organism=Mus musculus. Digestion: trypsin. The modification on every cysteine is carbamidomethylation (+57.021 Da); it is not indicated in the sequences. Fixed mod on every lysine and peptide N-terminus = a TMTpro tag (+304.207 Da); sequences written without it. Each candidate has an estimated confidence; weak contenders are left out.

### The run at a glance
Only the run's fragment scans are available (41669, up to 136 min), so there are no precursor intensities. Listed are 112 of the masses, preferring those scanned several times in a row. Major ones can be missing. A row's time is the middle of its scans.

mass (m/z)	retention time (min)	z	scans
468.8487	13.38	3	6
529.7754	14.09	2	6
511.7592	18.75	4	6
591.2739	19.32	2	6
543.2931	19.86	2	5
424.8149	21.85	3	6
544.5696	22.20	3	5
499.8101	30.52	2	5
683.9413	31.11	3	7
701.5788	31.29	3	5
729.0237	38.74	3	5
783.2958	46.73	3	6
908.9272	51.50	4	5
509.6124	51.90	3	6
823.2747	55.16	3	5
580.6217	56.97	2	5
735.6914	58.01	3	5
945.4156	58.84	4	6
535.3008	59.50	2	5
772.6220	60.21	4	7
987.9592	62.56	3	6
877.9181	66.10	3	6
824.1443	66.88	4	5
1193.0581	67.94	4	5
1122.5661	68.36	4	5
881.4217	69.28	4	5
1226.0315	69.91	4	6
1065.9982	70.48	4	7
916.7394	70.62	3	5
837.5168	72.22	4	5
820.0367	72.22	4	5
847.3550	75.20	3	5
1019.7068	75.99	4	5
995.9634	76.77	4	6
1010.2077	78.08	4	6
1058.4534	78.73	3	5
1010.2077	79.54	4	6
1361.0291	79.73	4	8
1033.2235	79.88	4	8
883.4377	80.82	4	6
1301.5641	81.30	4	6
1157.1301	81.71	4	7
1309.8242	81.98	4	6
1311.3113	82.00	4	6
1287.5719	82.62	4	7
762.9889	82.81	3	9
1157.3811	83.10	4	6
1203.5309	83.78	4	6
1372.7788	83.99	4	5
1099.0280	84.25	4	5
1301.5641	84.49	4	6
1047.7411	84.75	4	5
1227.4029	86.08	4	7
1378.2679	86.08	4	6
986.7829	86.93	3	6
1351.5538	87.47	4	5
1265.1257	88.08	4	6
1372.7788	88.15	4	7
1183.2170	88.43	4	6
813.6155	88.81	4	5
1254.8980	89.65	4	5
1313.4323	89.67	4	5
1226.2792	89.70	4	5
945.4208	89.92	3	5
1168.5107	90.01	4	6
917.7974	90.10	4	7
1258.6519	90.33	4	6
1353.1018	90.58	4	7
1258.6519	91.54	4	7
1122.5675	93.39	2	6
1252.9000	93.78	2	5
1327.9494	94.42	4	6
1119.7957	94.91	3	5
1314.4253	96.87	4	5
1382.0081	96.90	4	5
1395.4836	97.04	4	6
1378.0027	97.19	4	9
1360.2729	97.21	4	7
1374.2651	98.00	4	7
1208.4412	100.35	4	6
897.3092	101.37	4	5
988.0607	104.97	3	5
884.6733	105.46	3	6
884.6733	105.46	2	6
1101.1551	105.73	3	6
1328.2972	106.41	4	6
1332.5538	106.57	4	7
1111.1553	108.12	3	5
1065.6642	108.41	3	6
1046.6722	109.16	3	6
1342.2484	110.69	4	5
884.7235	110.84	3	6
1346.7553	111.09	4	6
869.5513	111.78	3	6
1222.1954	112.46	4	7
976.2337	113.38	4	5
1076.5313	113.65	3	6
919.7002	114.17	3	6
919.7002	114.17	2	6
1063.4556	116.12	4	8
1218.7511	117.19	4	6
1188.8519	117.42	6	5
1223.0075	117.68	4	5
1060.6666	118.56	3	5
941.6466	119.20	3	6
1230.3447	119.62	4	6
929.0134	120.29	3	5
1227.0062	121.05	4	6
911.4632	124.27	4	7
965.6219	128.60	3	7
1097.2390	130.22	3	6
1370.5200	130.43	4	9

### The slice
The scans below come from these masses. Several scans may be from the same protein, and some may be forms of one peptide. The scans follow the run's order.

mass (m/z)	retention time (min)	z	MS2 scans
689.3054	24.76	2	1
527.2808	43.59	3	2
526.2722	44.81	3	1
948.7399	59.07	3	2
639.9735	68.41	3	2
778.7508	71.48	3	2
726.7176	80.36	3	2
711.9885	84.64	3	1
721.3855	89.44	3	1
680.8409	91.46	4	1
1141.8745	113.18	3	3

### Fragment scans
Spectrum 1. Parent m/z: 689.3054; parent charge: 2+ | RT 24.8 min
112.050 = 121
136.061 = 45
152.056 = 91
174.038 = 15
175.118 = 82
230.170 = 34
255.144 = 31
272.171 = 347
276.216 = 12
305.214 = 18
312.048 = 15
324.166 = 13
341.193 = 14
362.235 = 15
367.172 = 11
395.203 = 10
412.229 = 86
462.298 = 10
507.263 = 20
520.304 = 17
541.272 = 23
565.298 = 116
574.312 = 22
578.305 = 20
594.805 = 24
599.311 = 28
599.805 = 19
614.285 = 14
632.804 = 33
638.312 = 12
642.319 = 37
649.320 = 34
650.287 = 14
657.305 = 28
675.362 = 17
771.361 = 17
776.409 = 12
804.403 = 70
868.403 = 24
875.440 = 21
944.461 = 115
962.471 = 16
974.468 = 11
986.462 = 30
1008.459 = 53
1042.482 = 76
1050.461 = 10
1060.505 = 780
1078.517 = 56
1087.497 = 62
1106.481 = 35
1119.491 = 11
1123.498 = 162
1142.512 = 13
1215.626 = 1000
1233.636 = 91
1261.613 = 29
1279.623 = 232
Plausible peptides:
1) GM[Oxidation]ETEAS[Phospho]PR [99%]
Ion assignments: 175.118 (y1), 255.144 (y2-NH3), 272.171 (y2), 305.214 (tag ion), 341.193 (y3-H3PO4), 362.235 (b1), 412.229 (y4-H3PO4), 541.272 (y5-H3PO4), 574.312 (b3-CH4SO), 638.312 (b3), 642.319 (y6-H3PO4), 657.305 (p-CH4SO++), 675.362 (b4-CH4SO), 771.361 (y7-H3PO4), 804.403 (b5-CH4SO), 868.403 (b5), 875.440 (b6-CH4SO), 1008.459 (b7-H3PO4)

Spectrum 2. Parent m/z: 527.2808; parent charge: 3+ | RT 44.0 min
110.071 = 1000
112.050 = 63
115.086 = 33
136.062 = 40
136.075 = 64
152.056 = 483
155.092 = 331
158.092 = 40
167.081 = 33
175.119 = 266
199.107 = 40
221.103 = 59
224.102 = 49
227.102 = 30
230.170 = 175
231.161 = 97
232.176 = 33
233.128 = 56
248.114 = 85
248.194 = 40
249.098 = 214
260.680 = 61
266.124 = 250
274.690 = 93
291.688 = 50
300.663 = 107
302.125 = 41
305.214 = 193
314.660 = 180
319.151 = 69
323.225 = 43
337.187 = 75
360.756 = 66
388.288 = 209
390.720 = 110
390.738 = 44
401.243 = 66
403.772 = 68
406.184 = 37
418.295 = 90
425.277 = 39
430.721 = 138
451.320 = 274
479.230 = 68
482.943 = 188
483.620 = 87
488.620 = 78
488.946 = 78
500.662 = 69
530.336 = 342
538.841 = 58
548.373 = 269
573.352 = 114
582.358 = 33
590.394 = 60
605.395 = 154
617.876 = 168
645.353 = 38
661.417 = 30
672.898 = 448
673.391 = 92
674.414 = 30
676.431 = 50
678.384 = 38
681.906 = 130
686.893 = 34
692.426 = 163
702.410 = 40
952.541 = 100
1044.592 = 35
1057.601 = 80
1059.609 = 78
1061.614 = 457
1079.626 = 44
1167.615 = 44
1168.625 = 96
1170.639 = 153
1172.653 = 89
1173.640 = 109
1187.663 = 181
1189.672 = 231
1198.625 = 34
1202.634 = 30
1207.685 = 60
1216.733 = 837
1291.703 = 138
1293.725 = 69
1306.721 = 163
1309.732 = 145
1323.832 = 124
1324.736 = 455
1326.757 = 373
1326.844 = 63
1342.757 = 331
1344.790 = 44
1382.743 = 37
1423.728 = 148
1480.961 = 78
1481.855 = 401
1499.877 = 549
Plausible peptides: no peptide assigned

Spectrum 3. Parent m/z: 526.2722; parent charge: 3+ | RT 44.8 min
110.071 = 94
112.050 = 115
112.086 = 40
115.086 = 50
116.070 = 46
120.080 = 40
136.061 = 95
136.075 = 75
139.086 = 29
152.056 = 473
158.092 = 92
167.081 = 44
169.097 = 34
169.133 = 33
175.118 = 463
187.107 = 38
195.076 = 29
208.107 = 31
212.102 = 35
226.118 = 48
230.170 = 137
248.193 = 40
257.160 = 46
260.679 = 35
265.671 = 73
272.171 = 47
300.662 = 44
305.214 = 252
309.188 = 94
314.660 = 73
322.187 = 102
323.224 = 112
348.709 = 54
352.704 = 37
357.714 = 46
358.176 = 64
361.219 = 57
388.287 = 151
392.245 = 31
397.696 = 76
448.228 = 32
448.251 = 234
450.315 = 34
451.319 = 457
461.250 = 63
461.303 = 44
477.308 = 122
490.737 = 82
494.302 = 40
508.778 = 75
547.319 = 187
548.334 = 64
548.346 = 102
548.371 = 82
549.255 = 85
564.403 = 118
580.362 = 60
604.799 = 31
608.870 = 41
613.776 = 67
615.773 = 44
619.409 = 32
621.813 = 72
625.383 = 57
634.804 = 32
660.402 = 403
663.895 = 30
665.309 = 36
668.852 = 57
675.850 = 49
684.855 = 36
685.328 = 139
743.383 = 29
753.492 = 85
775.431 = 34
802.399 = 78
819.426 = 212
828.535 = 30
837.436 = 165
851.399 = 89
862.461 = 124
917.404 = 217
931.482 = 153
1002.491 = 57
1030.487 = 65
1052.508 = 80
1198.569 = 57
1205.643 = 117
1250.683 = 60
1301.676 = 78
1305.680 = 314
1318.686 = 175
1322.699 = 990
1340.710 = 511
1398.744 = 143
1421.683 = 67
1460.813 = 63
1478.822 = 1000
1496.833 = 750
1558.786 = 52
Plausible peptides:
1) SRS[Phospho]SDIVSSVR [95%]
Ion assignments: 112.086 (imm(R-NH3)), 158.092 (y1-NH3), 175.118 (y1), 257.160 (y2-NH3), 265.671 (b2-H2O++), 305.214 (tag ion), 309.188 (b3-H3PO4++), 352.704 (b4-H3PO4++), 358.176 (b3++), 361.219 (y3), 392.245 (b1), 448.251 (y4), 547.319 (y5), 548.346 (b2), 660.402 (y6), 775.431 (y7), 819.426 (b5-H3PO4), 862.461 (y8), 917.404 (b5), 931.482 (y9-H3PO4), 1002.491 (a6), 1030.487 (b6), 1198.569 (b8-H2O), 1205.643 (b9-H3PO4)

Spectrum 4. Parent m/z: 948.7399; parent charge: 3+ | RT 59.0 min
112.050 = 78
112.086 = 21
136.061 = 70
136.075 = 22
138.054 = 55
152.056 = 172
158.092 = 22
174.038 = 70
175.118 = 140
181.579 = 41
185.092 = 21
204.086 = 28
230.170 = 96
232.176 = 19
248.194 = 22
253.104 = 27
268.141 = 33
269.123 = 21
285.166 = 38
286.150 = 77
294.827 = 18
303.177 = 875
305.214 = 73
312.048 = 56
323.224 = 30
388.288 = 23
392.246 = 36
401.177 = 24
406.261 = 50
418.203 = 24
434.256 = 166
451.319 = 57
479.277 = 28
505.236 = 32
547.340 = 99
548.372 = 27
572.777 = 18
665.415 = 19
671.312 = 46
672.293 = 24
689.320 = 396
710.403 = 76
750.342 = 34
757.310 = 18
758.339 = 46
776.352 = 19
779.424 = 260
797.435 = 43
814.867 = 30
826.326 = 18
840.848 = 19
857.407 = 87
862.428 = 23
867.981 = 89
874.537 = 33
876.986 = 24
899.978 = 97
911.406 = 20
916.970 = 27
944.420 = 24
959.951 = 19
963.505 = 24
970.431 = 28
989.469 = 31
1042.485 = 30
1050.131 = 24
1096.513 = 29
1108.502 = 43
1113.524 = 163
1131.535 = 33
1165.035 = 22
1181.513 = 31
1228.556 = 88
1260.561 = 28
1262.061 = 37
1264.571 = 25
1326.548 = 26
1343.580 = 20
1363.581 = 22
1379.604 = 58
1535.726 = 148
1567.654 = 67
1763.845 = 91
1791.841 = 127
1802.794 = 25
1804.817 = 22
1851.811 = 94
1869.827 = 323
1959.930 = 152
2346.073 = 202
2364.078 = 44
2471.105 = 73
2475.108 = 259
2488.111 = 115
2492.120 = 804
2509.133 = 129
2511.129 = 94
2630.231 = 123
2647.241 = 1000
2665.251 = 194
Plausible peptides:
1) ELYS[Phospho]PSGERDDAGQVS[Phospho]PSSDQR [55%]
2) ELYSPS[Phospho]GERDDAGQVS[Phospho]PSSDQR [45%]
Positional isomers that this scan does not fully resolve.
Ion assignments, assuming the first: 112.086 (imm(R-NH3)), 136.075 (imm(Y)), 158.092 (y1-NH3), 175.118 (y1), 285.166 (y2-H2O), 286.150 (y2-NH3), 303.177 (y2), 305.214 (tag ion), 401.177 (y3-NH3), 406.261 (a1), 418.203 (y3), 434.256 (b1), 505.236 (y4), 547.340 (b2), 671.312 (y6-H2O), 672.293 (y6-NH3), 689.320 (y6), 710.403 (b3), 750.342 (y14-H3PO4++), 758.339 (y7-H3PO4), 779.424 (b4-H3PO4), 814.867 (y15-H3PO4++), 857.407 (y8-H3PO4), 963.505 (b6-H3PO4), 1042.485 (y10-H3PO4), 1113.524 (y11-H3PO4), 1228.556 (y12-H3PO4), 1343.580 (y13-H3PO4), 1535.726 (b11-H3PO4), 1791.841 (b14-H3PO4), 1869.827 (y18-H3PO4)

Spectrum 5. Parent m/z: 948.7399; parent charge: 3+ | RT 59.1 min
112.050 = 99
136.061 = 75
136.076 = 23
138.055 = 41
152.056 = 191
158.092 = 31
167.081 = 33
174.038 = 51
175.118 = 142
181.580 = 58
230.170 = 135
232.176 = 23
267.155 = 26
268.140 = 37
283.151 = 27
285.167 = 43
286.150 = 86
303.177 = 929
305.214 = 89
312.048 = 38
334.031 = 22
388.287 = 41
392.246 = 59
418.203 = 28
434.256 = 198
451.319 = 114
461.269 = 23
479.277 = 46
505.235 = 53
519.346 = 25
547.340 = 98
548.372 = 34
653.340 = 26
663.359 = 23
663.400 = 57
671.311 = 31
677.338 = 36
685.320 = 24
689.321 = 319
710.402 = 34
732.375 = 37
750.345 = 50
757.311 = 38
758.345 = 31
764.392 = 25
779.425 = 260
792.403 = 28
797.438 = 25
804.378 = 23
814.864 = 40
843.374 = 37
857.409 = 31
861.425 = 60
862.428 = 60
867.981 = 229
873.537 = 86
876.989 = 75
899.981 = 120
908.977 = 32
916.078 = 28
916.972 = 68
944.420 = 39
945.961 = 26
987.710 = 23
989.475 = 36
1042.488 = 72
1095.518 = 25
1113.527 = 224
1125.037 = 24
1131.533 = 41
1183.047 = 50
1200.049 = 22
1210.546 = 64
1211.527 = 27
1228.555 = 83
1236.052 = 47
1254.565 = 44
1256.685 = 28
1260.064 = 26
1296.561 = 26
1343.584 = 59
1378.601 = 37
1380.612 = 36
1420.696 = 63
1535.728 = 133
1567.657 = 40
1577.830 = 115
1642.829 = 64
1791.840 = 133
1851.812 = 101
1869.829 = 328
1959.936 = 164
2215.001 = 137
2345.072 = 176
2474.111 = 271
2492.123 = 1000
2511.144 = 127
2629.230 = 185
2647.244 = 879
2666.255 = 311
Plausible peptides:
1) ELYS[Phospho]PSGERDDAGQVS[Phospho]PSSDQR [75%]
2) ELYSPS[Phospho]GERDDAGQVS[Phospho]PSSDQR [20%]
Positional isomers that this scan does not fully resolve.
Ion assignments, assuming the first: 136.076 (imm(Y)), 158.092 (y1-NH3), 175.118 (y1), 285.167 (y2-H2O), 286.150 (y2-NH3), 303.177 (y2), 305.214 (tag ion), 418.203 (y3), 434.256 (b1), 505.235 (y4), 519.346 (a2), 547.340 (b2), 653.340 (b9-H3PO4++), 671.311 (y6-H2O), 689.321 (y6), 710.402 (b3), 750.345 (y14-H3PO4++), 758.345 (y7-H3PO4), 779.425 (b4-H3PO4), 814.864 (y15-H3PO4++), 843.374 (y16-H3PO4++), 857.409 (y8-H3PO4), 916.078 (p-H3PO4+++), 945.961 (b15-H3PO4++), 1042.488 (y10-H3PO4), 1113.527 (y11-H3PO4), 1228.555 (y12-H3PO4), 1343.584 (y13-H3PO4), 1420.696 (b10-H3PO4), 1535.728 (b11-H3PO4), 1791.840 (b14-H3PO4), 1869.829 (y18-H3PO4)

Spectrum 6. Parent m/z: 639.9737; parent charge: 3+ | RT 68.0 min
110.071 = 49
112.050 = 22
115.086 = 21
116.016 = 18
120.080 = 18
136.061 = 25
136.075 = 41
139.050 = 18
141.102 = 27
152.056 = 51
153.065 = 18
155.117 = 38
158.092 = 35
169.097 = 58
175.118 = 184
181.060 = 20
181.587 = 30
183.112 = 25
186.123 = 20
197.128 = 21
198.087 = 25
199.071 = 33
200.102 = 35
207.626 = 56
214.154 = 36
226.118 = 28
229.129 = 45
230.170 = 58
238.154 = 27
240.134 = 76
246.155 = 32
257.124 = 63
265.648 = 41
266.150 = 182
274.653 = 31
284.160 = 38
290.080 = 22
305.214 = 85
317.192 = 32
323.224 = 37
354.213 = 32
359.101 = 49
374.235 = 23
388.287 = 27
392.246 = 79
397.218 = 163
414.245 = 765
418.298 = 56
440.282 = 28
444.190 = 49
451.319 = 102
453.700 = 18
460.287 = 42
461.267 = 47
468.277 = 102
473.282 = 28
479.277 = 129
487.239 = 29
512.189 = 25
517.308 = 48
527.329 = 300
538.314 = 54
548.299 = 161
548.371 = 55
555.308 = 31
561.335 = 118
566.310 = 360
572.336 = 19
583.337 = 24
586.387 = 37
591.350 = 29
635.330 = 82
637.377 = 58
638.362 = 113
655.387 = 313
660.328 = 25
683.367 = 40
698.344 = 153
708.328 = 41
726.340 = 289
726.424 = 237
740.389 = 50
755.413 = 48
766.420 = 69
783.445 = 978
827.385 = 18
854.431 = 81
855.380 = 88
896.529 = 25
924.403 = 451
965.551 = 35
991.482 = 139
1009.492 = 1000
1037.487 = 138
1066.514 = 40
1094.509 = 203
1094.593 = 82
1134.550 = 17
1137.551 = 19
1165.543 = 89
Plausible peptides:
1) SSSCES[Phospho]LGAQLPAAR [99%]
Ion assignments: 141.102 (int PA-CO), 158.092 (y1-NH3), 169.097 (int PA), 175.118 (y1), 200.102 (int AQ), 207.626 (y4++), 229.129 (y2-NH3), 240.134 (int PAA), 246.155 (y2), 257.124 (int GAQ), 290.080 (int CE), 305.214 (tag ion), 317.192 (y3), 392.246 (b1), 397.218 (y4-NH3), 414.245 (y4), 461.267 (b2-H2O), 479.277 (b2), 527.329 (y5), 538.314 (a3), 548.299 (b3-H2O), 566.310 (b3), 638.362 (y6-NH3), 655.387 (y6), 698.344 (a4), 708.328 (b4-H2O), 726.340 (b4), 726.424 (y7), 766.420 (y8-NH3), 783.445 (y8), 827.385 (a5), 855.380 (b5), 896.529 (y9), 924.403 (b6-H3PO4), 965.551 (y10-H3PO4), 1037.487 (b7-H3PO4), 1094.509 (b8-H3PO4), 1094.593 (y11-H3PO4), 1165.543 (b9-H3PO4)

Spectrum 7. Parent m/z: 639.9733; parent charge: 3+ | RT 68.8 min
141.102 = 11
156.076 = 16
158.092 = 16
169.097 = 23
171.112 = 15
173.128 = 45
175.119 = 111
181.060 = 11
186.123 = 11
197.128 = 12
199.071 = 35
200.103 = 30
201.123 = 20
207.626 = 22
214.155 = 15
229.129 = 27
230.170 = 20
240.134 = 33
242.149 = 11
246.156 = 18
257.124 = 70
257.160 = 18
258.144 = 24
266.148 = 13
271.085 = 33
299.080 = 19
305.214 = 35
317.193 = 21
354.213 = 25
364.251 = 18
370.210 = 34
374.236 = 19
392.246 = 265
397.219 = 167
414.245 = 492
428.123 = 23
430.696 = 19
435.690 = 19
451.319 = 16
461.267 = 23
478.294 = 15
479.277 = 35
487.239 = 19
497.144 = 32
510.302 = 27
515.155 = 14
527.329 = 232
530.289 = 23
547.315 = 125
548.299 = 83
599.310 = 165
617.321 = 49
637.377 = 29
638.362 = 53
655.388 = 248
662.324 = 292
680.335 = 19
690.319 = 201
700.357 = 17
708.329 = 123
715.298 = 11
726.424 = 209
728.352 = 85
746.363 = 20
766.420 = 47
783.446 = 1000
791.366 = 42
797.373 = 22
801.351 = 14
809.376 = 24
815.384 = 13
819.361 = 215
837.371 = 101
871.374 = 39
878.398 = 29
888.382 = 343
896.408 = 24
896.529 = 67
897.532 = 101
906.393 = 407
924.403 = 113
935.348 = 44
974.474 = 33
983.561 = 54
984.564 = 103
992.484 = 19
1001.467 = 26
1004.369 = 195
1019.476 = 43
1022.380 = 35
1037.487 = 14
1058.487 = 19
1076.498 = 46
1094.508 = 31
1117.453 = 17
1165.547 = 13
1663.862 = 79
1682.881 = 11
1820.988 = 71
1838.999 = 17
The same precursor as scan 6. A modification may sit on another residue here, which would move the fragments between the two sites. The peaks in common include that scan's y3, y4, y4++, y5, y6, y7, y8 and y9.
Plausible peptides:
1) SSS[Phospho]CESLGAQLPAAR [95%]
Ion assignments: 141.102 (int PA-CO), 158.092 (y1-NH3), 169.097 (int PA), 171.112 (int LG), 173.128 (int SL-CO), 175.119 (y1), 200.103 (int AQ), 201.123 (int SL), 207.626 (y4++), 214.155 (int QL-CO), 229.129 (y2-NH3), 240.134 (int PAA), 242.149 (int QL), 246.156 (y2), 257.124 (int GAQ), 258.144 (int SLG), 305.214 (tag ion), 317.193 (y3), 364.251 (a1), 370.210 (int LGAQ), 392.246 (b1), 397.219 (y4-NH3), 414.245 (y4), 461.267 (b2-H2O), 479.277 (b2), 510.302 (y5-NH3), 527.329 (y5), 548.299 (b3-H3PO4), 638.362 (y6-NH3), 655.388 (y6), 708.329 (b4-H3PO4), 726.424 (y7), 766.420 (y8-NH3), 783.446 (y8), 837.371 (b5-H3PO4), 896.529 (y9), 924.403 (b6-H3PO4), 935.348 (b5), 983.561 (y10), 1004.369 (b6-H2O), 1022.380 (b6), 1037.487 (b7-H3PO4), 1094.508 (b8-H3PO4), 1117.453 (b7-H2O), 1165.547 (b9-H3PO4)

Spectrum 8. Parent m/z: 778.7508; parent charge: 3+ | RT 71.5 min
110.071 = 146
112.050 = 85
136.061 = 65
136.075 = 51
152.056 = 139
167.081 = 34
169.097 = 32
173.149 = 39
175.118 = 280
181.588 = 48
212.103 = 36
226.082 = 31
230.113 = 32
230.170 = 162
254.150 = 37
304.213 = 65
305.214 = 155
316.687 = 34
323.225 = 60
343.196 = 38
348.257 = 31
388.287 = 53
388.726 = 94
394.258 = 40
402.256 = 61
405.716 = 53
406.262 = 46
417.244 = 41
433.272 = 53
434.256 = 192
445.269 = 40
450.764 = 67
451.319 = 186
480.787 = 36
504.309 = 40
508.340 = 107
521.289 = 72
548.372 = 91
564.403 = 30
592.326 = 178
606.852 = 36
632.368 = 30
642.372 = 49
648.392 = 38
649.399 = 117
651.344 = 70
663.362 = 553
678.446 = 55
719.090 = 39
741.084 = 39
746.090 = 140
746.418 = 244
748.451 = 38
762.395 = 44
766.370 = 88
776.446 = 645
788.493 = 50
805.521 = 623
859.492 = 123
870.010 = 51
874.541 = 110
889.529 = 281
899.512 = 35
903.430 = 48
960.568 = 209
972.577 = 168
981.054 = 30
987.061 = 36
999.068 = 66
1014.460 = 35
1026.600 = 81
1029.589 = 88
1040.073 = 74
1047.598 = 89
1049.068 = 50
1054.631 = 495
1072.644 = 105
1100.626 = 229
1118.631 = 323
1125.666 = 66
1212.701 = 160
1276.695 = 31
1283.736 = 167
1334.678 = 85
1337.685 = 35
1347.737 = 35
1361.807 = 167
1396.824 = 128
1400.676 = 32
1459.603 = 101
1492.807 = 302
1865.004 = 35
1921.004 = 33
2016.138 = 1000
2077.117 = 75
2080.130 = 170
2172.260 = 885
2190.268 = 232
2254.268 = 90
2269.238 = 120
Plausible peptides:
1) ESAALLASAPM[Oxidation]S[Phospho]PTKR [99%]
Ion assignments: 175.118 (y1), 212.103 (int SAA-H2O), 230.113 (int SAA), 304.213 (y2++), 305.214 (tag ion), 343.196 (int SAAL), 394.258 (y4-H2O++), 406.262 (a1), 434.256 (b1), 521.289 (b2), 592.326 (b3), 663.362 (b4), 746.090 (p-H3PO4+++), 748.451 (a5), 776.446 (b5), 788.493 (y4-NH3), 805.521 (y4), 874.541 (y5-H3PO4), 889.529 (b6), 960.568 (b7), 1029.589 (b8-H2O), 1047.598 (b8), 1100.626 (b9-H2O), 1118.631 (b9), 1276.695 (y9-H3PO4), 1347.737 (y10-H3PO4)

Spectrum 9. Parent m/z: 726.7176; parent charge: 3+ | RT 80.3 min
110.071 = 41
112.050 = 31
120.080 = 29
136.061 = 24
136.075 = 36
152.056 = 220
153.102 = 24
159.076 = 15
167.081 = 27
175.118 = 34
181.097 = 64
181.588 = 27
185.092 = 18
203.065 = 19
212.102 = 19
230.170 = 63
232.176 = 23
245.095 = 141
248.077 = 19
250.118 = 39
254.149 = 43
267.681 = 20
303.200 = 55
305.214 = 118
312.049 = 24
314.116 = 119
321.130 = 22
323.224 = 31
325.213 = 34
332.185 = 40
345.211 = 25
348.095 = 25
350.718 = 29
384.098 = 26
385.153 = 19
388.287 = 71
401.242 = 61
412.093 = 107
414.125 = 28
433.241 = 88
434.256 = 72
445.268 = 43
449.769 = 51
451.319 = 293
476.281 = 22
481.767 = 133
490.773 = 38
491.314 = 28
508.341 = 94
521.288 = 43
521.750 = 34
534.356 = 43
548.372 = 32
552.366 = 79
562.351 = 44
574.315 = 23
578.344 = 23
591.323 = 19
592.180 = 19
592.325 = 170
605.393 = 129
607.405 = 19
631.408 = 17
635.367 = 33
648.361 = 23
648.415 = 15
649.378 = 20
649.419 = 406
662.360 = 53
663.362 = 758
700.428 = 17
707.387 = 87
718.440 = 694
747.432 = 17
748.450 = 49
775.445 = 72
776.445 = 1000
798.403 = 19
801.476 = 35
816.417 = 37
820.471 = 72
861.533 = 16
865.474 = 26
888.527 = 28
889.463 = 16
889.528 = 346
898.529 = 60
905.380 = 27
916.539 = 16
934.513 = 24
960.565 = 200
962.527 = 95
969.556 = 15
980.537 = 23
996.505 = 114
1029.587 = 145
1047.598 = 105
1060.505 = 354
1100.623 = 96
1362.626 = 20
Compared with scan 8, this peptide measures about 156.10 Da lighter. Recurring here: that scan's b1, b2, b3, b4, b5, b6, b7 and b8. Moved by the same mass: scan 8's y4 to 649.419 (y3 here).
Plausible peptides:
1) ESAALLASAPM[Oxidation]S[Phospho]PTK [99%]
Ion assignments: 159.076 (int SA), 245.095 (int PM[Oxidation]), 267.681 (y2-H2O++), 305.214 (tag ion), 325.213 (y3++), 412.093 (int PM[Oxidation]S[Phospho]), 433.241 (y5-H3PO4++), 434.256 (b1), 451.319 (y1), 481.767 (y6-H3PO4++), 521.288 (b2), 521.750 (y6-H2O++), 534.356 (y2-H2O), 552.366 (y2), 574.315 (b3-H2O), 592.325 (b3), 631.408 (y3-H2O), 635.367 (a4), 649.419 (y3), 663.362 (b4), 718.440 (y4-H3PO4), 748.450 (a5), 776.445 (b5), 798.403 (y4-H2O), 816.417 (y4), 861.533 (a6), 865.474 (y5-H3PO4), 889.528 (b6), 960.565 (b7), 962.527 (y6-H3PO4), 996.505 (y6-CH4SO), 1029.587 (b8-H2O), 1047.598 (b8), 1060.505 (y6), 1100.623 (b9-H2O)

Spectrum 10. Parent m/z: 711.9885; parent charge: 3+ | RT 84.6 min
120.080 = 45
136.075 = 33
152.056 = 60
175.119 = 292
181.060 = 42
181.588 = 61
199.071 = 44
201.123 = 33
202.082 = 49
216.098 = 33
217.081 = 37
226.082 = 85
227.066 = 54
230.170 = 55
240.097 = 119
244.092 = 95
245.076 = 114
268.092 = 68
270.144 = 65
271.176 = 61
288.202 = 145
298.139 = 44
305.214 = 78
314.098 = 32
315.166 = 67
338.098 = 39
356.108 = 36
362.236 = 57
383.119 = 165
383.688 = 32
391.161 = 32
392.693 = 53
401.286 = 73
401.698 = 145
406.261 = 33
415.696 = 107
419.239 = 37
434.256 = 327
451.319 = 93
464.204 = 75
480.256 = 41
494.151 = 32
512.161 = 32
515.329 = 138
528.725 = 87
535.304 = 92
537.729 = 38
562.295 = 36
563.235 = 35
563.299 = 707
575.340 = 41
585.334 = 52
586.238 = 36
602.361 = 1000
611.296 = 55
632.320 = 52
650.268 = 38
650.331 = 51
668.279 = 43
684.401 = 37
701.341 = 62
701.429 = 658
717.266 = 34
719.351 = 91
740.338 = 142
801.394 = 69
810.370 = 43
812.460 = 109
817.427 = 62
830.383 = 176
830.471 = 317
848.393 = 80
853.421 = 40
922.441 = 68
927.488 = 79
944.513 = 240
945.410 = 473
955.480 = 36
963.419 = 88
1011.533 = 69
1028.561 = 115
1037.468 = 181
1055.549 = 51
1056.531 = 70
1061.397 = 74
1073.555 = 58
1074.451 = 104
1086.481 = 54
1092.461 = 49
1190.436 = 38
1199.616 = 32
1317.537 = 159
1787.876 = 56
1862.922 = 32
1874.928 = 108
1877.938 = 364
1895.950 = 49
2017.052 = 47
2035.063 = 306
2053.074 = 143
Plausible peptides:
1) EESS[Phospho]EDENEVSNILR [95%]
Ion assignments: 175.119 (y1), 199.071 (int ES-H2O), 202.082 (int SN), 216.098 (int EN-CO), 217.081 (int ES), 226.082 (int EN-H2O), 227.066 (int ED-H2O), 244.092 (int EN), 245.076 (int ED), 271.176 (y2-NH3), 288.202 (y2), 305.214 (tag ion), 315.166 (int SNI), 401.286 (y3), 406.261 (a1), 434.256 (b1), 515.329 (y4), 535.304 (a2), 563.299 (b2), 585.334 (y5-NH3), 602.361 (y5), 632.320 (b3-H2O), 650.331 (b3), 684.401 (y6-NH3), 701.429 (y6), 719.351 (b4-H3PO4), 812.460 (y7-H2O), 830.471 (y7), 848.393 (b5-H3PO4), 927.488 (y8-NH3), 944.513 (y8), 963.419 (b6-H3PO4), 1055.549 (y9-H2O), 1056.531 (y9-NH3), 1061.397 (b6), 1073.555 (y9), 1092.461 (b7-H3PO4), 1190.436 (b7)

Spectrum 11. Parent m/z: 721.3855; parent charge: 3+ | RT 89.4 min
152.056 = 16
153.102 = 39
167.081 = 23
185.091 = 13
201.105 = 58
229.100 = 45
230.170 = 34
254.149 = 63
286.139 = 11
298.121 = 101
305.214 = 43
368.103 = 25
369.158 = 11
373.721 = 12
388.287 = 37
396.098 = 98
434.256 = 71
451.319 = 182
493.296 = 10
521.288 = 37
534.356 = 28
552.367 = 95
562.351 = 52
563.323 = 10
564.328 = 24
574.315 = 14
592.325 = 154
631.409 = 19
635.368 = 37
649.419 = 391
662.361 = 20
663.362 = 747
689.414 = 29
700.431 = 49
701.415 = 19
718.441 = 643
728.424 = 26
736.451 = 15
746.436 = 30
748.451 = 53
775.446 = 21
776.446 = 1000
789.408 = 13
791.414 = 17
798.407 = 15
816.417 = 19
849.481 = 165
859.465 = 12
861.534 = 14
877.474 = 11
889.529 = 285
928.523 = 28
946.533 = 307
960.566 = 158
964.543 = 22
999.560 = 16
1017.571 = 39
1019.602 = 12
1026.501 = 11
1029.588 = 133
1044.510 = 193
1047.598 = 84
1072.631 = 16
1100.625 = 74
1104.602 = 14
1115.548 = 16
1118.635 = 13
Compared with scan 9, this peptide measures about 16.00 Da lighter. Recurring here: that scan's b5, b6, b7, b8, y1, y2, y3 and y4. Moved by the same mass: that scan's y6 to 1044.510.
Plausible peptides:
1) ESAALLASAPMS[Phospho]PTK [99%]
Ion assignments: 201.105 (int PM-CO), 229.100 (int PM), 305.214 (tag ion), 396.098 (int PMS[Phospho]), 434.256 (b1), 451.319 (y1), 493.296 (a2), 521.288 (b2), 534.356 (y2-H2O), 552.367 (y2), 564.328 (a3), 574.315 (b3-H2O), 592.325 (b3), 631.409 (y3-H2O), 635.368 (a4), 649.419 (y3), 663.362 (b4), 718.441 (y4-H3PO4), 748.451 (a5), 776.446 (b5), 798.407 (y4-H2O), 816.417 (y4), 849.481 (y5-H3PO4), 861.534 (a6), 889.529 (b6), 946.533 (y6-H3PO4), 960.566 (b7), 1017.571 (y7-H3PO4), 1019.602 (a8), 1026.501 (y6-H2O), 1029.588 (b8-H2O), 1044.510 (y6), 1047.598 (b8), 1100.625 (b9-H2O), 1104.602 (y8-H3PO4), 1115.548 (y7), 1118.635 (b9)

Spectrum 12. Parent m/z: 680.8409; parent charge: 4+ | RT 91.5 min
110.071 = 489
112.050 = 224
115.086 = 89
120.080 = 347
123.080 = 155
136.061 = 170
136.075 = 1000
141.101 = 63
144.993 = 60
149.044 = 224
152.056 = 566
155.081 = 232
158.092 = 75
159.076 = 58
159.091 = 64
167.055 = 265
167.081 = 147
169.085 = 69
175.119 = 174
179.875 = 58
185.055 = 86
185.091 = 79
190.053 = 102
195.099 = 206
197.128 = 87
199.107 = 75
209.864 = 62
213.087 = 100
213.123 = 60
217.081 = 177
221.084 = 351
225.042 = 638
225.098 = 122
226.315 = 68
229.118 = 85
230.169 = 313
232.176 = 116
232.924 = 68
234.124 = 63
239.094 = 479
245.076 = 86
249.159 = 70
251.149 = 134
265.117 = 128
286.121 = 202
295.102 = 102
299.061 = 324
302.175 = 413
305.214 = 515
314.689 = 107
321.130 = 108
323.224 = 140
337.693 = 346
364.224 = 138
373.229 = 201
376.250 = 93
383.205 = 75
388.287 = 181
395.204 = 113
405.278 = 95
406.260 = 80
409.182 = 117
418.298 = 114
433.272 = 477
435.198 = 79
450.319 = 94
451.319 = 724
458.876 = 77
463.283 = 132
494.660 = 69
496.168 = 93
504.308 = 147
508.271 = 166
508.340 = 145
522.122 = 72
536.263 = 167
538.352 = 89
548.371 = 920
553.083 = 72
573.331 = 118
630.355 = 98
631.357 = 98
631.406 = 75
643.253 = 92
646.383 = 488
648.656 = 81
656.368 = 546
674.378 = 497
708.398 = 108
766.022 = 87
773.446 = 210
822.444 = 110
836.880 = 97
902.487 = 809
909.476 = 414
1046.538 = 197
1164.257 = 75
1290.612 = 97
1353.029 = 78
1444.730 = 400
Plausible peptides:
1) QAS[Phospho]TVEYLPGMLHSNCPK [85%]
2) QAST[Phospho]VEYLPGMLHSNCPK [10%]
Positional isomers that this scan does not fully resolve.
Ion assignments, assuming the first: 110.071 (imm(H)), 136.075 (imm(Y)), 286.121 (int PGM), 305.214 (tag ion), 405.278 (a1), 433.272 (b1), 451.319 (y1), 504.308 (b2), 536.263 (int PGMLH), 548.371 (y2), 573.331 (b3-H3PO4), 674.378 (b4-H3PO4), 708.398 (y3), 773.446 (b5-H3PO4), 822.444 (y4), 902.487 (b6-H3PO4), 909.476 (y5), 1046.538 (y6), 1444.730 (y10)

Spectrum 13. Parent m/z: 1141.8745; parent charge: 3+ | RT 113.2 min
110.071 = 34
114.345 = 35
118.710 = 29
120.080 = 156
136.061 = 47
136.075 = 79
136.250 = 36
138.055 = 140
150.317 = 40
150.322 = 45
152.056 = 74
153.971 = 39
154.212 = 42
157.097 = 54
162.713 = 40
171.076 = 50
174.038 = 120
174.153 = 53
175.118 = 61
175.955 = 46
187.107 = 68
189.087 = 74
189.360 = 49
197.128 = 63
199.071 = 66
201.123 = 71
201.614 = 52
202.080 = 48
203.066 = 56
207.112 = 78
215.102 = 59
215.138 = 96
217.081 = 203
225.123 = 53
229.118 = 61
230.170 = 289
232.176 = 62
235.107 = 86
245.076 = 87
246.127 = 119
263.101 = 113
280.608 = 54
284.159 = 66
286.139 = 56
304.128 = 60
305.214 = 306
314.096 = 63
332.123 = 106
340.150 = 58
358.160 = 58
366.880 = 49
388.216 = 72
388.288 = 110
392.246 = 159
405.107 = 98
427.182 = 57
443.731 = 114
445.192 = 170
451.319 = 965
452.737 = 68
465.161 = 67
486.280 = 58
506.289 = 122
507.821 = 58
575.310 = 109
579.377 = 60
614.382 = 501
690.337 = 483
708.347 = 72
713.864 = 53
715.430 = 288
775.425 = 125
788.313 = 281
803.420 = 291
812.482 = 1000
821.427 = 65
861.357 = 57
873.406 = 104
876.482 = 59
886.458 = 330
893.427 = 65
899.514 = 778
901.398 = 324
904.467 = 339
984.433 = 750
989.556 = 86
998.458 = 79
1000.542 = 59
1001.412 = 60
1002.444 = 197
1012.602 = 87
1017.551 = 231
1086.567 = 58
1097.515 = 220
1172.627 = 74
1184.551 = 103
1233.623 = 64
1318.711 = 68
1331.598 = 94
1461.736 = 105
Plausible peptides:
1) SNS[Phospho]DITISELDVDSFDECISPTYK [99%]
Ion assignments: 120.080 (imm(F)), 136.075 (imm(Y)), 187.107 (int DV-CO), 189.087 (int SE-CO), 197.128 (int IT-H2O), 199.071 (int SE-H2O), 201.123 (int IS), 203.066 (int DS), 207.112 (int SF-CO), 215.102 (int DV), 215.138 (int IT), 217.081 (int SE), 229.118 (int DI), 235.107 (int SF), 245.076 (int DE), 263.101 (int FD), 286.139 (int SPT), 305.214 (tag ion), 340.150 (int ELD-H2O), 358.160 (int ELD), 392.246 (b1), 405.107 (int DEC), 445.192 (int SELD), 451.319 (y1), 465.161 (int DSFD), 506.289 (b2), 575.310 (b3-H3PO4), 614.382 (y2), 690.337 (b4-H3PO4), 715.430 (y3), 788.313 (b4), 803.420 (b5-H3PO4), 812.482 (y4), 873.406 (a5), 899.514 (y5), 901.398 (b5), 904.467 (b6-H3PO4), 984.433 (b6-H2O), 1002.444 (b6), 1012.602 (y6), 1017.551 (b7-H3PO4), 1097.515 (b7-H2O), 1172.627 (y7), 1184.551 (b8-H2O), 1233.623 (b9-H3PO4), 1331.598 (b9), 1461.736 (b11-H3PO4)

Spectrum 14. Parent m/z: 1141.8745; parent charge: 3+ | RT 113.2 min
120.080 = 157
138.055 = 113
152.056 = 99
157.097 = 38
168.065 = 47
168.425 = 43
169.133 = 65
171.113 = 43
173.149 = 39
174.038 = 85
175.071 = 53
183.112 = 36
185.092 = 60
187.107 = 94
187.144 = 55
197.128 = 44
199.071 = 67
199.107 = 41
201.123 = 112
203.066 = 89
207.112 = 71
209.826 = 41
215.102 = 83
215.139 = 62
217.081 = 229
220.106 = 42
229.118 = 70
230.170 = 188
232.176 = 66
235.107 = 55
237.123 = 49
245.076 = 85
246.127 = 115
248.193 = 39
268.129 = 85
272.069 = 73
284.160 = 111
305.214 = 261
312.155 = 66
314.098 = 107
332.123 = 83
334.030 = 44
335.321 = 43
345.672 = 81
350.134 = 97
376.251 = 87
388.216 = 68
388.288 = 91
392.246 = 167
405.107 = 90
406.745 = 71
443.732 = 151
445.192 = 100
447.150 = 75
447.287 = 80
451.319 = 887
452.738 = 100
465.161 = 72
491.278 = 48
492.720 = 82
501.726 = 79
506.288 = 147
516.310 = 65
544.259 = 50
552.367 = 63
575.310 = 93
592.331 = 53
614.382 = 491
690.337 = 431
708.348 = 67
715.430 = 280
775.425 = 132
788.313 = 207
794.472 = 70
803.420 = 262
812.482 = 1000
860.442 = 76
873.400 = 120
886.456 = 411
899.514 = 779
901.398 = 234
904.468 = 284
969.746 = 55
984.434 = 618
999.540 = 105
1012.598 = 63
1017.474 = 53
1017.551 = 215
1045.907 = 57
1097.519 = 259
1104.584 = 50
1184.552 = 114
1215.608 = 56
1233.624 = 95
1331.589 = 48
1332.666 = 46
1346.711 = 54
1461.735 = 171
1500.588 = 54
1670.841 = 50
Same precursor as scan 13 and at about the same time. The peaks in common include that scan's b4, b5, y1, y2, y3, y4, y5 and y6.
Plausible peptides:
1) SNS[Phospho]DITISELDVDSFDECISPTYK [99%]
Ion assignments: 120.080 (imm(F)), 157.097 (int SP-CO), 171.113 (int PT-CO), 175.071 (int DS-CO), 183.112 (int IS-H2O), 185.092 (int SP), 187.107 (int DV-CO), 187.144 (int IT-CO), 197.128 (int IT-H2O), 199.071 (int SE-H2O), 199.107 (int PT), 201.123 (int IS), 203.066 (int DS), 207.112 (int SF-CO), 215.102 (int DV), 215.139 (int IT), 217.081 (int SE), 229.118 (int DI), 235.107 (int SF), 245.076 (int DE), 305.214 (tag ion), 332.123 (int DSF-H2O), 350.134 (int DSF), 392.246 (b1), 405.107 (int DEC), 406.745 (y4++), 445.192 (int SELD), 451.319 (y1), 465.161 (int DSFD), 506.288 (b2), 575.310 (b3-H3PO4), 614.382 (y2), 690.337 (b4-H3PO4), 715.430 (y3), 788.313 (b4), 794.472 (y4-H2O), 803.420 (b5-H3PO4), 812.482 (y4), 873.400 (a5), 899.514 (y5), 901.398 (b5), 904.468 (b6-H3PO4), 984.434 (b6-H2O), 1012.598 (y6), 1017.551 (b7-H3PO4), 1097.519 (b7-H2O), 1104.584 (b8-H3PO4), 1184.552 (b8-H2O), 1233.624 (b9-H3PO4), 1346.711 (b10-H3PO4), 1461.735 (b11-H3PO4)

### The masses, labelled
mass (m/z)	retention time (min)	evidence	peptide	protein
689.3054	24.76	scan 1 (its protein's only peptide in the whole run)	GM[Oxidation]ETEAS[Phospho]PR	Tiam1 (rests on one peptide)
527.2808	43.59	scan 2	not assigned	-
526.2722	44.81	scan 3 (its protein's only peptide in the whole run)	SRS[Phospho]SDIVSSVR	Gapvd1 (rests on one peptide)
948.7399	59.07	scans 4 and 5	ELYS[Phospho]PSGERDDAGQVS[Phospho]PSSDQR (site uncertain)	Synm
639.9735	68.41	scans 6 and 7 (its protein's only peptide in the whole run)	SSSCES[Phospho]LGAQLPAAR	Mtmr2 (rests on one peptide)
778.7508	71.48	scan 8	ESAALLASAPM[Oxidation]S[Phospho]PTKR	Scnm1
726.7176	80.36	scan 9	ESAALLASAPM[Oxidation]S[Phospho]PTK	Scnm1
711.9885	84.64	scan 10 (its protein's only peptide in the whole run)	EESS[Phospho]EDENEVSNILR	Otud4 (rests on one peptide)
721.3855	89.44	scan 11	ESAALLASAPMS[Phospho]PTK	Scnm1
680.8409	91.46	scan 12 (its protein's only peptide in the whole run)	QAS[Phospho]TVEYLPGMLHSNCPK (site uncertain)	Smg8 (rests on one peptide)
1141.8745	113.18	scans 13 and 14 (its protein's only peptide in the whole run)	SNS[Phospho]DITISELDVDSFDECISPTYK	Sipa1l1 (rests on one peptide)

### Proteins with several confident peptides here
- Scans 8, 9 and 11: 2 peptides of Sodium channel modifier 1 (Scnm1, Q8K136). These scans cover residues 171-186 of its 229 residues.